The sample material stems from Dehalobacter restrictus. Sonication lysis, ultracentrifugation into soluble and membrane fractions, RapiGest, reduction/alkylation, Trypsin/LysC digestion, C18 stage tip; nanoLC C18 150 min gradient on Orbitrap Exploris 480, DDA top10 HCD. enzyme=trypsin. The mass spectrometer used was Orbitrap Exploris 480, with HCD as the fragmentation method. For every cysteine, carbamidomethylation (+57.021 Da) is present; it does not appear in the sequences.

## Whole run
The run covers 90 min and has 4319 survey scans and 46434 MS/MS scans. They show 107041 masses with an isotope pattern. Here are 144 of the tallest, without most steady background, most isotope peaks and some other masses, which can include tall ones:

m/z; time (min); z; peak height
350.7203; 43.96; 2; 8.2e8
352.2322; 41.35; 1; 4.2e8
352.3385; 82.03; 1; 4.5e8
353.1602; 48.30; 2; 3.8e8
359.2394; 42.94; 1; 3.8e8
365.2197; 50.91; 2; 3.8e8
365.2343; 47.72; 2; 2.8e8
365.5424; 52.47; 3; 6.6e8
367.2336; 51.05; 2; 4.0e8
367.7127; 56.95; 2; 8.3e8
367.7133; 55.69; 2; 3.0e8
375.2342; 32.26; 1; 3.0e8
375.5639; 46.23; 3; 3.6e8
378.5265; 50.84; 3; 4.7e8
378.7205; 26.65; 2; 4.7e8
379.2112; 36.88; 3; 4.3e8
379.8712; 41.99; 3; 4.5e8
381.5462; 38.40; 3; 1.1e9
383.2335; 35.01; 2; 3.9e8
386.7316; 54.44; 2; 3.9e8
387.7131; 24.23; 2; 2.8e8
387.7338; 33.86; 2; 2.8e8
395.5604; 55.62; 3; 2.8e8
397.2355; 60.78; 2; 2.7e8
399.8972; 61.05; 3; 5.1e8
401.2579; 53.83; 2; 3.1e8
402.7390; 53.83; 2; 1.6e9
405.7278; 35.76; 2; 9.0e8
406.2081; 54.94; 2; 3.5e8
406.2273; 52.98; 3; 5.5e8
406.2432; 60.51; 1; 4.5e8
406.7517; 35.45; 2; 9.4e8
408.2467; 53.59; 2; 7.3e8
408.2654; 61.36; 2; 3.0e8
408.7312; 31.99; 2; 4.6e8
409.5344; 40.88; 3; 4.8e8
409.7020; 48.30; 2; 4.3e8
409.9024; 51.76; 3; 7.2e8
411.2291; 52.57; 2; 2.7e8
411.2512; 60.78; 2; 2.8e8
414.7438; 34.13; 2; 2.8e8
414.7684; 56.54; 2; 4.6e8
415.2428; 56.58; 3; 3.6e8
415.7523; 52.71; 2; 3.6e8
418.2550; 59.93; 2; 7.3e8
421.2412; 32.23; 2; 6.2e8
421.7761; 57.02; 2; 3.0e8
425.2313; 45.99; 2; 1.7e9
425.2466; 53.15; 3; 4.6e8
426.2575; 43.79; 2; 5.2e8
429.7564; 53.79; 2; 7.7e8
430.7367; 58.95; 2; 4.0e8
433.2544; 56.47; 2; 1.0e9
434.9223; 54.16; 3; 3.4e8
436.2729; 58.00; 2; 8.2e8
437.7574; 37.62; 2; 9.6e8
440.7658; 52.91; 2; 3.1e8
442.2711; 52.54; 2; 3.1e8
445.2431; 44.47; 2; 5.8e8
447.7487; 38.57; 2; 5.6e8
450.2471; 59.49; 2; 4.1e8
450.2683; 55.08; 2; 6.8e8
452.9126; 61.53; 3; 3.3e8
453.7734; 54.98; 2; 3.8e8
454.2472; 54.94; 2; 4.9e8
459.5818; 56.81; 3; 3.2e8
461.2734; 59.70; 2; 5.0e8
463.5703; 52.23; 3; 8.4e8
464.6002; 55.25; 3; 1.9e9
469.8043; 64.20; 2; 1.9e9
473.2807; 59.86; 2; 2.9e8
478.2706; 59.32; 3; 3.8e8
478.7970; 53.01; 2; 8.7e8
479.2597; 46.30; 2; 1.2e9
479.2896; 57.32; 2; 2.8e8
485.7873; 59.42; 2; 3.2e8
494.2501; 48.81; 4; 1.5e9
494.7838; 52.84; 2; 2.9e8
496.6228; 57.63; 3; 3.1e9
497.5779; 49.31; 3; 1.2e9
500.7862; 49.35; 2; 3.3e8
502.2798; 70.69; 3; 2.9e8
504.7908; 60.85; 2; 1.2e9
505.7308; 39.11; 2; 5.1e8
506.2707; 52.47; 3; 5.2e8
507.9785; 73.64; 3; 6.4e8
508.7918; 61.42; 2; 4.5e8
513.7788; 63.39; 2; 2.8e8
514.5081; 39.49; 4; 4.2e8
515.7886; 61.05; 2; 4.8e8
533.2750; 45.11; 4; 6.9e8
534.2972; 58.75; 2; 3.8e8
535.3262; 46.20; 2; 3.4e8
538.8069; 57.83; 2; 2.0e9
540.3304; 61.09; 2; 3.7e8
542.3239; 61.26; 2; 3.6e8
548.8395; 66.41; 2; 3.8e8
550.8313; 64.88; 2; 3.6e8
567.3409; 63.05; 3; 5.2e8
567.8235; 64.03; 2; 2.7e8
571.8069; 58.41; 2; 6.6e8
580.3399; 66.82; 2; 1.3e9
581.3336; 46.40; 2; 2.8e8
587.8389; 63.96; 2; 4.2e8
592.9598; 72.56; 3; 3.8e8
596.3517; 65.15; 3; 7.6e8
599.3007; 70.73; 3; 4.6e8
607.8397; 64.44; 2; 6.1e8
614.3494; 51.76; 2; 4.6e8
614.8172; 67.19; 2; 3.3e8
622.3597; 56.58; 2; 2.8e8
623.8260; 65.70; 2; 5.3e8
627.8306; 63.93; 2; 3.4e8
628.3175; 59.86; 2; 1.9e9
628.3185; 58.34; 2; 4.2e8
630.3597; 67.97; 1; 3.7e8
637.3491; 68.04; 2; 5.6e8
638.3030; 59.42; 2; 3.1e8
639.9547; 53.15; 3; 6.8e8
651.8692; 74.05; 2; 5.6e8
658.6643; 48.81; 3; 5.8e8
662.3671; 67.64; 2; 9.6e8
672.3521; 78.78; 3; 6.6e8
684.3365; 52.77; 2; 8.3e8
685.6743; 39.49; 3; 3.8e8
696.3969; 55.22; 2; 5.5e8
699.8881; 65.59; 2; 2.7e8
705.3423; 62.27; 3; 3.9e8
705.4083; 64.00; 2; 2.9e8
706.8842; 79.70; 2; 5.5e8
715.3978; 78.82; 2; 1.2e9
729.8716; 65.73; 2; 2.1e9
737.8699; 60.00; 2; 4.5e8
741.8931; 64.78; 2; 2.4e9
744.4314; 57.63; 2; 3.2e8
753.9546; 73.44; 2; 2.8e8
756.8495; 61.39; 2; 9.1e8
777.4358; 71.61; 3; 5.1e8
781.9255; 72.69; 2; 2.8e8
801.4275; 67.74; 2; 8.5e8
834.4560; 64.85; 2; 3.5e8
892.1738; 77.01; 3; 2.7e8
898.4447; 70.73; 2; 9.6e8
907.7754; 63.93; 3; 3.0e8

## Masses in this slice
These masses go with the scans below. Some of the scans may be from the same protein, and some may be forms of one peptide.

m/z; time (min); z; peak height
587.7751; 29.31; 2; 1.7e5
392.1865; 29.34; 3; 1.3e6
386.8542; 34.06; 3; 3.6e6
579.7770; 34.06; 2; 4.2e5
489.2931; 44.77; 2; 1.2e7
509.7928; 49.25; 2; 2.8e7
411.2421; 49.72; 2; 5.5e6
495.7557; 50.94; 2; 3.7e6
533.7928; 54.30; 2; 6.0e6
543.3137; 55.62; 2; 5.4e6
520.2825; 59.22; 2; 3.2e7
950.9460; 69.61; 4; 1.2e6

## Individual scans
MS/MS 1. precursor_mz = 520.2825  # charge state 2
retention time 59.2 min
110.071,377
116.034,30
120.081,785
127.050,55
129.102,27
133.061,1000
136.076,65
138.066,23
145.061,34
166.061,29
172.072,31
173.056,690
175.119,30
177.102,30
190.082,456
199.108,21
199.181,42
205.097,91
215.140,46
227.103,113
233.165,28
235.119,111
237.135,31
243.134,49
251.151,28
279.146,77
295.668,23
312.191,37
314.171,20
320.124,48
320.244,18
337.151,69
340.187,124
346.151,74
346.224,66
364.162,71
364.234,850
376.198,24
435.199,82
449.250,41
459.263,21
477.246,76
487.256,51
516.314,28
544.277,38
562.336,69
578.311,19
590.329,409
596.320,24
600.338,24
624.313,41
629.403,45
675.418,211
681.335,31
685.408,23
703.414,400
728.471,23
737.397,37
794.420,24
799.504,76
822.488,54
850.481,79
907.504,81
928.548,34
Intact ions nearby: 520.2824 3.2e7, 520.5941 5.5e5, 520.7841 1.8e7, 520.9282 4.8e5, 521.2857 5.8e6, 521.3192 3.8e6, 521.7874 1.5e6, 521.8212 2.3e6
Assignments: {"y1": 133.061, "y2": 190.082, "y3": 337.151, "b3": 364.234, "b5": 590.329, "b5++": 295.668, "b6": 703.414, "b7": 850.481, "b8": 907.504, "y1-NH3": 116.034, "y2-H2O": 172.072, "y2-NH3": 173.056, "y3-NH3": 320.124, "b3-H2O": 346.224, "b6-H2O": 685.408, "a2": 199.181, "a5": 562.336, "a6": 675.418, "a7": 822.488, "internal FG-CO": 177.102, "internal PE-CO": 199.108, "internal FG": 205.097, "internal EI-CO": 215.140, "internal PE": 227.103, "internal HP": 235.119, "internal EI": 243.134, "internal IH": 251.151, "internal PEI": 340.187, "internal HPE-H2O": 346.151, "internal HPE": 364.162, "internal IHPE": 477.246, "internal PEIF": 487.256, "internal PEIFG": 544.277, "imm(H)": 110.071, "imm(F)": 120.081}
Top candidate: IIHPEIFGN
Match confidence: 0.99
Next best: nothing close
From: ABC transporter substrate-binding protein (GQ588_13030, A0A857DM71)

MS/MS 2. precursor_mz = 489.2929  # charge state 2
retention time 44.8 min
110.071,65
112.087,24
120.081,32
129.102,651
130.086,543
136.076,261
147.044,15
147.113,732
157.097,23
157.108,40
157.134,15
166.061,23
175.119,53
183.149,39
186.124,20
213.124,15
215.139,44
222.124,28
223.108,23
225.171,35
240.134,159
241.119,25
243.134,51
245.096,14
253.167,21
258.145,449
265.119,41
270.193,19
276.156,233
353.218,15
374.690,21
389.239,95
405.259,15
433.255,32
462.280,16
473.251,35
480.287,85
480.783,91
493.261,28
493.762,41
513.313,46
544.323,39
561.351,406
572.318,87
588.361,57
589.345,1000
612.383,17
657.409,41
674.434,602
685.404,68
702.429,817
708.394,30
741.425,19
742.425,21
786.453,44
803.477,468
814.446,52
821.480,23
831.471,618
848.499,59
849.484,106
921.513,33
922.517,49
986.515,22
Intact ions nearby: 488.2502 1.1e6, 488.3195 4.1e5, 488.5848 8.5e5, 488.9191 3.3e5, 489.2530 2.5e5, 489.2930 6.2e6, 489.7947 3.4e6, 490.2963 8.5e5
Assignments: {"y1": 147.113, "y2": 276.156, "y3": 389.239, "y6": 708.394, "y7": 821.480, "b2": 270.193, "b3": 433.255, "b5": 589.345, "b6": 702.429, "b7": 831.471, "y1-H2O": 129.102, "y1-NH3": 130.086, "y2-H2O": 258.145, "b2-NH3": 253.167, "b4-NH3": 473.251, "b5-NH3": 572.318, "b6-NH3": 685.404, "b7-NH3": 814.446, "a3": 405.259, "a5": 561.351, "a6": 674.434, "a7": 803.477, "precursor-H2O++": 480.287, "precursor-NH3++": 480.783, "internal GV": 157.097, "internal LE-CO": 215.139, "internal LE": 243.134, "imm(R-NH3)": 112.087, "imm(Y)": 136.076}
Top candidate: RIYGVLEK
Match confidence: 0.99
Next best: nothing close
From: Small ribosomal subunit protein uS4 (rpsD, A0A857DGL1)

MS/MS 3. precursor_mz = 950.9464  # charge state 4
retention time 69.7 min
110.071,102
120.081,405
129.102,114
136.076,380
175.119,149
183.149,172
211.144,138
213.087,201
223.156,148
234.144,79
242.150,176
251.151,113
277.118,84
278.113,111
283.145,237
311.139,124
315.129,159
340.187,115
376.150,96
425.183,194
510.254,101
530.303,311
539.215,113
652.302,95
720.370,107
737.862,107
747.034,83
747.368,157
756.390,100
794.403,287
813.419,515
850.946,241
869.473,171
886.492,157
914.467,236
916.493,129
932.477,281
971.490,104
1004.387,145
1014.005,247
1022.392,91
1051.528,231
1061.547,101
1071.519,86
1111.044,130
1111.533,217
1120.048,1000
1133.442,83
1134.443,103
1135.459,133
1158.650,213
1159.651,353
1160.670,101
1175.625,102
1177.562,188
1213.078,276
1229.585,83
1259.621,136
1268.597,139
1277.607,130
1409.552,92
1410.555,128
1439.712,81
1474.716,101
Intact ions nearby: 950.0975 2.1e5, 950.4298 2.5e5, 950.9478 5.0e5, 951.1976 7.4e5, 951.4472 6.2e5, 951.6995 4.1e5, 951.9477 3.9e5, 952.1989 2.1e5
Assignments: {"y1": 175.119, "y4": 530.303, "y7": 813.419, "y8": 914.467, "y9": 1051.528, "y11": 1259.621, "y13": 1474.716, "y13++": 737.862, "y14++": 794.403, "y15++": 850.946, "y16++": 932.477, "y17++": 1014.005, "y18++": 1071.519, "y19++": 1120.048, "y19+++": 747.034, "y20++": 1177.562, "y21++": 1213.078, "b2": 311.139, "b3": 425.183, "b8": 1022.392, "y19-H2O++": 1111.044, "y19-NH3++": 1111.533, "y22-NH3++": 1268.597, "b8-H2O": 1004.387, "a2": 283.145, "internal DP": 213.087, "internal LQ": 242.150, "internal YN": 278.113, "internal QAD": 315.129, "internal PDY": 376.150, "internal PDYY": 539.215, "imm(H)": 110.071, "imm(F)": 120.081, "imm(Y)": 136.076, "y19+++ M+1": 747.368}
Top candidate: FYNYSMESLLQADPDYYIINTHAHTPADIQNR
Match confidence: 0.99
Next best: nothing close
From: ABC transporter substrate-binding protein (GQ588_13030, A0A857DM71)

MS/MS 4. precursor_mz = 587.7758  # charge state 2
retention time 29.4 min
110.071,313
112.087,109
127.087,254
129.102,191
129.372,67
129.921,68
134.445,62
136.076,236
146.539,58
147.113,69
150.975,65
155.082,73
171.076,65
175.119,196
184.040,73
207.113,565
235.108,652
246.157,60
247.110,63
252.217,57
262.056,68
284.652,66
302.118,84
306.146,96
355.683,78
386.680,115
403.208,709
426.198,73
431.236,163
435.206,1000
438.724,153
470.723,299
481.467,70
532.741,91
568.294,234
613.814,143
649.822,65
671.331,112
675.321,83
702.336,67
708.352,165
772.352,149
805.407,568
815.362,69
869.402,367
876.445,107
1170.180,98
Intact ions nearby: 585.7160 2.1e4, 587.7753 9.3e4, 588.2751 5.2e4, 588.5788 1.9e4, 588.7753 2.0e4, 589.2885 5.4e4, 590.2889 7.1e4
Assignments: {"y1": 175.119, "y2": 246.157, "y4": 431.236, "y5": 568.294, "y5++": 284.652, "y7": 772.352, "y7++": 386.680, "y8": 869.402, "y8++": 435.206, "y9++": 470.723, "b2": 235.108, "b3": 306.146, "y7-CH4SO": 708.352, "y8-CH4SO": 805.407, "y8-CH4SO++": 403.208, "y9-CH4SO": 876.445, "y9-CH4SO++": 438.724, "a2": 207.113, "internal PG-CO": 127.087, "internal PG": 155.082, "internal PGM[Oxidation]": 302.118, "imm(H)": 110.071, "imm(R-NH3)": 112.087, "imm(Y)": 136.076}
Top candidate: AYAPGM[Oxidation]HGQAR
Match confidence: 0.99
Next best: nothing close
From: Small ribosomal subunit protein uS4 (rpsD, A0A857DGL1)

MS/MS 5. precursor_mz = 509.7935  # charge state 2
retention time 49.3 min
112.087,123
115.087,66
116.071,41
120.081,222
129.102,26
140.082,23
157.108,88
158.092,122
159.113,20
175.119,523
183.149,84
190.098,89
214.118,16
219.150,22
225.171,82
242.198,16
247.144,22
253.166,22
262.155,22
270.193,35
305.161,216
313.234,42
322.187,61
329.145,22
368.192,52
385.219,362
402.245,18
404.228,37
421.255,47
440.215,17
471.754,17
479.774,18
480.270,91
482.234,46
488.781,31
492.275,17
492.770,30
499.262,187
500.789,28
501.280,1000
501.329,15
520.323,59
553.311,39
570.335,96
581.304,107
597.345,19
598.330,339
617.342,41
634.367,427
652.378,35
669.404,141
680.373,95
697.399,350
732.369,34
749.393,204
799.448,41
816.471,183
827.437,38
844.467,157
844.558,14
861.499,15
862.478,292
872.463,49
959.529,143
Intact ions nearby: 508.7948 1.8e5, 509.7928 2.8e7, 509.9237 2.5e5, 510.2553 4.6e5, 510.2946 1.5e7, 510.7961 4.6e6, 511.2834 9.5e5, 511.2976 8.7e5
Assignments: {"y1": 175.119, "y2": 322.187, "y3": 421.255, "y4": 520.323, "y5": 634.367, "y6": 749.393, "y7": 862.478, "b2": 270.193, "b3": 385.219, "b4": 499.262, "b5": 598.330, "b6": 697.399, "b7": 844.467, "y1-H2O": 157.108, "y1-NH3": 158.092, "y2-NH3": 305.161, "y3-NH3": 404.228, "y5-NH3": 617.342, "y6-NH3": 732.369, "b2-NH3": 253.166, "b3-NH3": 368.192, "b4-NH3": 482.234, "b5-NH3": 581.304, "b6-NH3": 680.373, "b7-NH3": 827.437, "a2": 242.198, "a5": 570.335, "a6": 669.404, "a7": 816.471, "precursor-H2O++": 500.789, "precursor-NH3++": 501.280, "internal NV": 214.118, "internal VF-CO": 219.150, "internal VF": 247.144, "internal DNV": 329.145, "imm(R-NH3)": 112.087, "imm(F)": 120.081}
Top candidate: RLDNVVFR
Match confidence: 0.99
Next best: nothing close
From: Small ribosomal subunit protein uS4 (rpsD, A0A857DGL1)

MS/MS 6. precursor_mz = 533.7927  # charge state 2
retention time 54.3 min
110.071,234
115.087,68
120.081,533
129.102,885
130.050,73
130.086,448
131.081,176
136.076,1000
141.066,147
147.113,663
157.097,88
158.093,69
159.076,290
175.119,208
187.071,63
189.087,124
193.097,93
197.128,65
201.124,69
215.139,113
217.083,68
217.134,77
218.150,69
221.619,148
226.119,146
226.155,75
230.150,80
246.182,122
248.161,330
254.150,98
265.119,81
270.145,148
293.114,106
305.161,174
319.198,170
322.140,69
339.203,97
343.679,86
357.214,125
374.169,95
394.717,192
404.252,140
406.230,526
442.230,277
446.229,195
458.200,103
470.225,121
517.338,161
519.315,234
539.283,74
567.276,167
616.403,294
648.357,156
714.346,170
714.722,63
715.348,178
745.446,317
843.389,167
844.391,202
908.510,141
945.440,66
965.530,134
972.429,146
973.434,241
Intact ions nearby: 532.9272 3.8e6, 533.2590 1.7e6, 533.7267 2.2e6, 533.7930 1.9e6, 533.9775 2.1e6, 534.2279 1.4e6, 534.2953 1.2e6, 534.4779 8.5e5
Assignments: {"y1": 147.113, "y2": 246.182, "y4": 404.252, "y5": 517.338, "y6": 616.403, "y7": 745.446, "y8": 908.510, "y9": 965.530, "b2": 159.076, "b3": 322.140, "y1-H2O": 129.102, "y1-NH3": 130.086, "b2-H2O": 141.066, "a2": 131.081, "imm(Y)": 136.076}
Top candidate: TGYEVLSAVK
Match confidence: 0.99
Next best: nothing close
From: ABC transporter substrate-binding protein (GQ588_13030, A0A857DM71)

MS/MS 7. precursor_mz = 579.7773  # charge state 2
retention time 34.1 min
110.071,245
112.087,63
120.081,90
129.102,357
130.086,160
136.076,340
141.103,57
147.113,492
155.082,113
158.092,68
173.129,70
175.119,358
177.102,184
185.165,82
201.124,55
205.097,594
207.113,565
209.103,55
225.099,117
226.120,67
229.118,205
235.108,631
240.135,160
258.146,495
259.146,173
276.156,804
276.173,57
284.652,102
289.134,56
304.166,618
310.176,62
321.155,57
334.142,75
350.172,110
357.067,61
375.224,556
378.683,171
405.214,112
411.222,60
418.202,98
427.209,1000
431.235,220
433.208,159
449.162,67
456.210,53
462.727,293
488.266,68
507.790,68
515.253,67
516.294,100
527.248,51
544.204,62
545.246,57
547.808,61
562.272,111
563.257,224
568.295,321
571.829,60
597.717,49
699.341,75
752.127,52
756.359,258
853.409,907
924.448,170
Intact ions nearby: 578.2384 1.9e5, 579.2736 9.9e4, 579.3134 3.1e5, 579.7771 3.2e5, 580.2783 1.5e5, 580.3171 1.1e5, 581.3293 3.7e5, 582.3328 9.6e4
Relative to scan 4, this peptide measures about 16.00 Da lighter. Shared peaks include that scan's b2, y1, y4, y5 and y5++. Shifted by that mass, divided by the ion's charge: scan 4's y7 to 756.359, y7++ to 378.683, y8 to 853.409, y8++ to 427.209, y9++ to 462.727.
Assignments: {"y1": 175.119, "y4": 431.235, "y5": 568.295, "y5++": 284.652, "y6": 699.341, "y6++": 350.172, "y7": 756.359, "y7++": 378.683, "y8": 853.409, "y8++": 427.209, "y9": 924.448, "y9++": 462.727, "b2": 235.108, "y1-NH3": 158.092, "a2": 207.113, "internal PG": 155.082, "internal APG": 226.120, "imm(H)": 110.071, "imm(R-NH3)": 112.087, "imm(Y)": 136.076}
Top candidate: AYAPGMHGQAR
Match confidence: 0.99
Next best: nothing close
From: Small ribosomal subunit protein uS4 (rpsD, A0A857DGL1)

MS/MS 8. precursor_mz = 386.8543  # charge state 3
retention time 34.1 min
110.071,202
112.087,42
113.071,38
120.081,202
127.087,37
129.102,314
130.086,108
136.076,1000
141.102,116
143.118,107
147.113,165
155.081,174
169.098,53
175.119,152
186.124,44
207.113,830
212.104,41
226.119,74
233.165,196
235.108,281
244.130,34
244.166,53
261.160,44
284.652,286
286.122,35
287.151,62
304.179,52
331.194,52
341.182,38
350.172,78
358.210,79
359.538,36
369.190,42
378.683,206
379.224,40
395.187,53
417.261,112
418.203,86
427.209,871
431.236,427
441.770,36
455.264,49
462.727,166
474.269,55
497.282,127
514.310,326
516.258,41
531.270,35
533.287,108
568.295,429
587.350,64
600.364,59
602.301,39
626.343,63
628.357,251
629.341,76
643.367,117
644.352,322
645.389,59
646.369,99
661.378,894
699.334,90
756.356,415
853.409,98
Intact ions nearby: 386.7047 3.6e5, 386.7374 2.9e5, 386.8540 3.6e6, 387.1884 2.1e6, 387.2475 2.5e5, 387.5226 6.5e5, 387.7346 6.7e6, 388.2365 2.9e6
Same neutral mass as scan 7, at another charge and at about the same time. Shared peaks include scan 7's y5++, y6, y6++, y7, y7++, y8, y8++ and y9++.
Assignments: {"y1": 175.119, "y4": 431.236, "y5": 568.295, "y5++": 284.652, "y6": 699.334, "y6++": 350.172, "y7": 756.356, "y7++": 378.683, "y8": 853.409, "y8++": 427.209, "y9++": 462.727, "b2": 235.108, "a2": 207.113, "internal PG-CO": 127.087, "internal AP-CO": 141.102, "internal PG": 155.081, "internal AP": 169.098, "internal APG": 226.119, "internal PGM": 286.122, "imm(H)": 110.071, "imm(R-NH3)": 112.087, "imm(Y)": 136.076}
Top candidate: AYAPGMHGQAR
Match confidence: 0.99
Next best: nothing close
From: Small ribosomal subunit protein uS4 (rpsD, A0A857DGL1)

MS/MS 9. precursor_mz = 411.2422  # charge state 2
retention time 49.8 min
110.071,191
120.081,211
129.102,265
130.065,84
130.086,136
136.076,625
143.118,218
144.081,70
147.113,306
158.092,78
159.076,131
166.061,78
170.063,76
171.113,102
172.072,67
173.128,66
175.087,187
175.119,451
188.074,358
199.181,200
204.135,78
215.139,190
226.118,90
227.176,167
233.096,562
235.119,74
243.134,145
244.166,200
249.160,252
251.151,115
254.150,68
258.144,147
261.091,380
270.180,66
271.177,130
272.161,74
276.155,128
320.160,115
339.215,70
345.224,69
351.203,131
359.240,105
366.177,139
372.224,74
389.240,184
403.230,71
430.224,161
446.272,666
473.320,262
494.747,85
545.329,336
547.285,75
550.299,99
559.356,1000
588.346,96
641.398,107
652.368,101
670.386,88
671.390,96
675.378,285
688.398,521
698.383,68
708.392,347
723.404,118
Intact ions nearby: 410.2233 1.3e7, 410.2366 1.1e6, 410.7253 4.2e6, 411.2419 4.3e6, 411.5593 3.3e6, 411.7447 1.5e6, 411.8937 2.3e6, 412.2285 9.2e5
Against scan 2, this peptide measures about 156.10 Da lighter. Shared peaks include scan 2's y1, y2, y3 and y6.
Assignments: {"y1": 147.113, "y2": 276.155, "y3": 389.240, "y5": 545.329, "y6": 708.392, "y1-H2O": 129.102, "y1-NH3": 130.086, "y2-H2O": 258.144, "a2": 249.160, "internal GVL": 270.180, "internal YGV": 320.160, "imm(Y)": 136.076}
Top candidate: IYGVLEK
Match confidence: 0.98
Next best: nothing close
From: Small ribosomal subunit protein uS4 (rpsD, A0A857DGL1)

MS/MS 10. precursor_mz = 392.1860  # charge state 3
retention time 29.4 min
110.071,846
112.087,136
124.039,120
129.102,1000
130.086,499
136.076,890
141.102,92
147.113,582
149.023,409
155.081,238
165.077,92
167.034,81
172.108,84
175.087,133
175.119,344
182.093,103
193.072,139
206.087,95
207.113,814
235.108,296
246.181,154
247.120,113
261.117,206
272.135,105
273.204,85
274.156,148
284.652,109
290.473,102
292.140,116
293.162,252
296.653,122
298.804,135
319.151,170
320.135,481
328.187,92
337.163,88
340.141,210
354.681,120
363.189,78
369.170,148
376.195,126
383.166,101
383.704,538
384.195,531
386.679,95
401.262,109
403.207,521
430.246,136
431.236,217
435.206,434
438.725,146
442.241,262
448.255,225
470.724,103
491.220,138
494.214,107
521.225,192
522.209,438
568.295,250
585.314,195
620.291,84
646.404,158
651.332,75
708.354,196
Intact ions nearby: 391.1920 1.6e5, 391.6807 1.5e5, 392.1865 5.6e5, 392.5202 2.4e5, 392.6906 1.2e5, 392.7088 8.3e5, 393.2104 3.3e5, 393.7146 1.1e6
The same neutral mass as scan 4, in a different charge state and at about the same time. Shared peaks include that scan's b2, y1, y4, y5, y5++, y7++, y8++ and y9++.
Assignments: {"y1": 175.119, "y4": 431.236, "y5": 568.295, "y5++": 284.652, "y7++": 386.679, "y8++": 435.206, "y8+++": 290.473, "y9++": 470.724, "b2": 235.108, "y6-CH4SO": 651.332, "y7-CH4SO": 708.354, "y7-CH4SO++": 354.681, "y8-CH4SO++": 403.207, "y9-CH4SO++": 438.725, "a2": 207.113, "imm(H)": 110.071, "imm(R-NH3)": 112.087, "imm(Y)": 136.076}
Top candidate: AYAPGM[Oxidation]HGQAR
Match confidence: 0.99
Next best: nothing close
From: Small ribosomal subunit protein uS4 (rpsD, A0A857DGL1)

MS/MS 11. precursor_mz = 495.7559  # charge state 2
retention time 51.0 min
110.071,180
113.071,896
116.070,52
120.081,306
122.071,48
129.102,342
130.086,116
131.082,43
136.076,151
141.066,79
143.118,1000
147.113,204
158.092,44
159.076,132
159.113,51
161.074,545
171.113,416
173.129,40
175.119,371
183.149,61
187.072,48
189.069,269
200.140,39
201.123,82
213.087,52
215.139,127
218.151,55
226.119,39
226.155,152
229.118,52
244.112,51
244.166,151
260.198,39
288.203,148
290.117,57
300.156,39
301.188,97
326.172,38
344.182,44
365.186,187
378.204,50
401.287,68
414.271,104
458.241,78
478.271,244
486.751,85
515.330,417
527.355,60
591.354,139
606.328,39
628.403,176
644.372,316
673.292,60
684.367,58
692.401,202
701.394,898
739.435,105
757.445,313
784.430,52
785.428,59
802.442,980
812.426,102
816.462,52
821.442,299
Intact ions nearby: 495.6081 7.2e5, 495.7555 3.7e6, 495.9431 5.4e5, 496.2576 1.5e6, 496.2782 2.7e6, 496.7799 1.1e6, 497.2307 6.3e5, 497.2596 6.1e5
Assignments: {"y1": 175.119, "y2": 288.203, "y3": 401.287, "y4": 515.330, "y5": 644.372, "y6": 701.394, "y7": 802.442, "b2": 189.069, "b3": 290.117, "y1-NH3": 158.092, "y6-NH3": 684.367, "y7-H2O": 784.430, "y8-H2O++": 458.241, "a2": 161.074, "precursor-H2O++": 486.751}
Top candidate: GMTGENLLR
Match confidence: 0.99
Next best: nothing close
From: Small ribosomal subunit protein uS4 (rpsD, A0A857DGL1)
Probable second peptide in the scan: AVETILM[Oxidation]AK, charge 2, m/z 496.28; its peaks: y1 147.113, b2 171.113, y2 218.151, b3 300.156, y3 365.186, y4 478.271, y5 591.354, y6 692.401, y7 821.442

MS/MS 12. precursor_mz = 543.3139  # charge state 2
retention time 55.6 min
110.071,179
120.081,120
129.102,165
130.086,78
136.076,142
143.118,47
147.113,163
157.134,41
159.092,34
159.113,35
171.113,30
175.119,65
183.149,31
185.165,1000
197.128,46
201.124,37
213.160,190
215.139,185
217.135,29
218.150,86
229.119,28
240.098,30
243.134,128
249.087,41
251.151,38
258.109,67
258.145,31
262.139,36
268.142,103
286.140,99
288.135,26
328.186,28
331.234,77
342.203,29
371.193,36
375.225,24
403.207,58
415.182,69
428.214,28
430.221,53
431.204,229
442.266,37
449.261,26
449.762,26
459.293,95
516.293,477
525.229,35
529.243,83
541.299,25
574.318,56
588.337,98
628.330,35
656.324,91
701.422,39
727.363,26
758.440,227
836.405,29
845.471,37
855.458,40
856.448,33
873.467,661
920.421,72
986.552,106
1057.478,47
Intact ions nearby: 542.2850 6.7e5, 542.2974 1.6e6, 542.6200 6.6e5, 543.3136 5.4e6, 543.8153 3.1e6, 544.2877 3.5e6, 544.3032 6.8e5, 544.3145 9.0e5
Assignments: {"y1": 147.113, "y2": 218.150, "y3": 331.234, "y4": 459.293, "y5": 588.337, "y6": 701.422, "y7": 758.440, "y8": 873.467, "y9": 986.552, "b2": 213.160, "b3": 328.186, "y1-H2O": 129.102, "y1-NH3": 130.086, "y2-NH3": 201.124, "y4-NH3": 442.266, "y8-H2O": 855.458, "y8-NH3": 856.448, "a2": 185.165, "internal GL-CO": 143.118, "internal GL": 171.113, "internal LE-CO": 215.139, "internal ID": 229.119, "internal EQ-H2O": 240.098, "internal LE": 243.134, "internal EQ": 258.109, "internal IDG": 286.140, "internal LEQ": 371.193, "internal DGLE": 415.182, "internal GLEQ": 428.214}
Top candidate: VIDGLEQIAK
Match confidence: 0.99
Next best: nothing close
From: ABC transporter substrate-binding protein (GQ588_13030, A0A857DM71)

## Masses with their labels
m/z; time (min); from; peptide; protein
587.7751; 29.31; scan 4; AYAPGM[Oxidation]HGQAR; rpsD
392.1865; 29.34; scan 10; AYAPGM[Oxidation]HGQAR; rpsD
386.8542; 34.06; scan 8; AYAPGMHGQAR; rpsD
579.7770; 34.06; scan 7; AYAPGMHGQAR; rpsD
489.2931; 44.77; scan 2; RIYGVLEK; rpsD
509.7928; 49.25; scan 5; RLDNVVFR; rpsD
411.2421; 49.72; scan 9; IYGVLEK; rpsD
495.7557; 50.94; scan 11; GMTGENLLR; rpsD
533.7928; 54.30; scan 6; TGYEVLSAVK; ABC transporter substrate-binding protein (A0A857DM71)
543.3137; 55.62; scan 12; VIDGLEQIAK; ABC transporter substrate-binding protein (A0A857DM71)
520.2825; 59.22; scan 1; IIHPEIFGN; ABC transporter substrate-binding protein (A0A857DM71)
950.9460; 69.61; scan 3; FYNYSMESLLQADPDYYIINTHAHTPADIQNR; ABC transporter substrate-binding protein (A0A857DM71)

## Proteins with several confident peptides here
- Scans 1, 3, 6 and 12: 4 peptides of ABC transporter substrate-binding protein (GQ588_13030, A0A857DM71). These scans cover residues 227-268 and 287-305 of its 305 residues.
- Scans 2, 4, 5, 7, 8, 9, 10 and 11: 5 peptides of Small ribosomal subunit protein uS4 (rpsD, A0A857DGL1). These scans cover residues 37-47, 66-73, 87-95 and 100-107 of its 209 residues.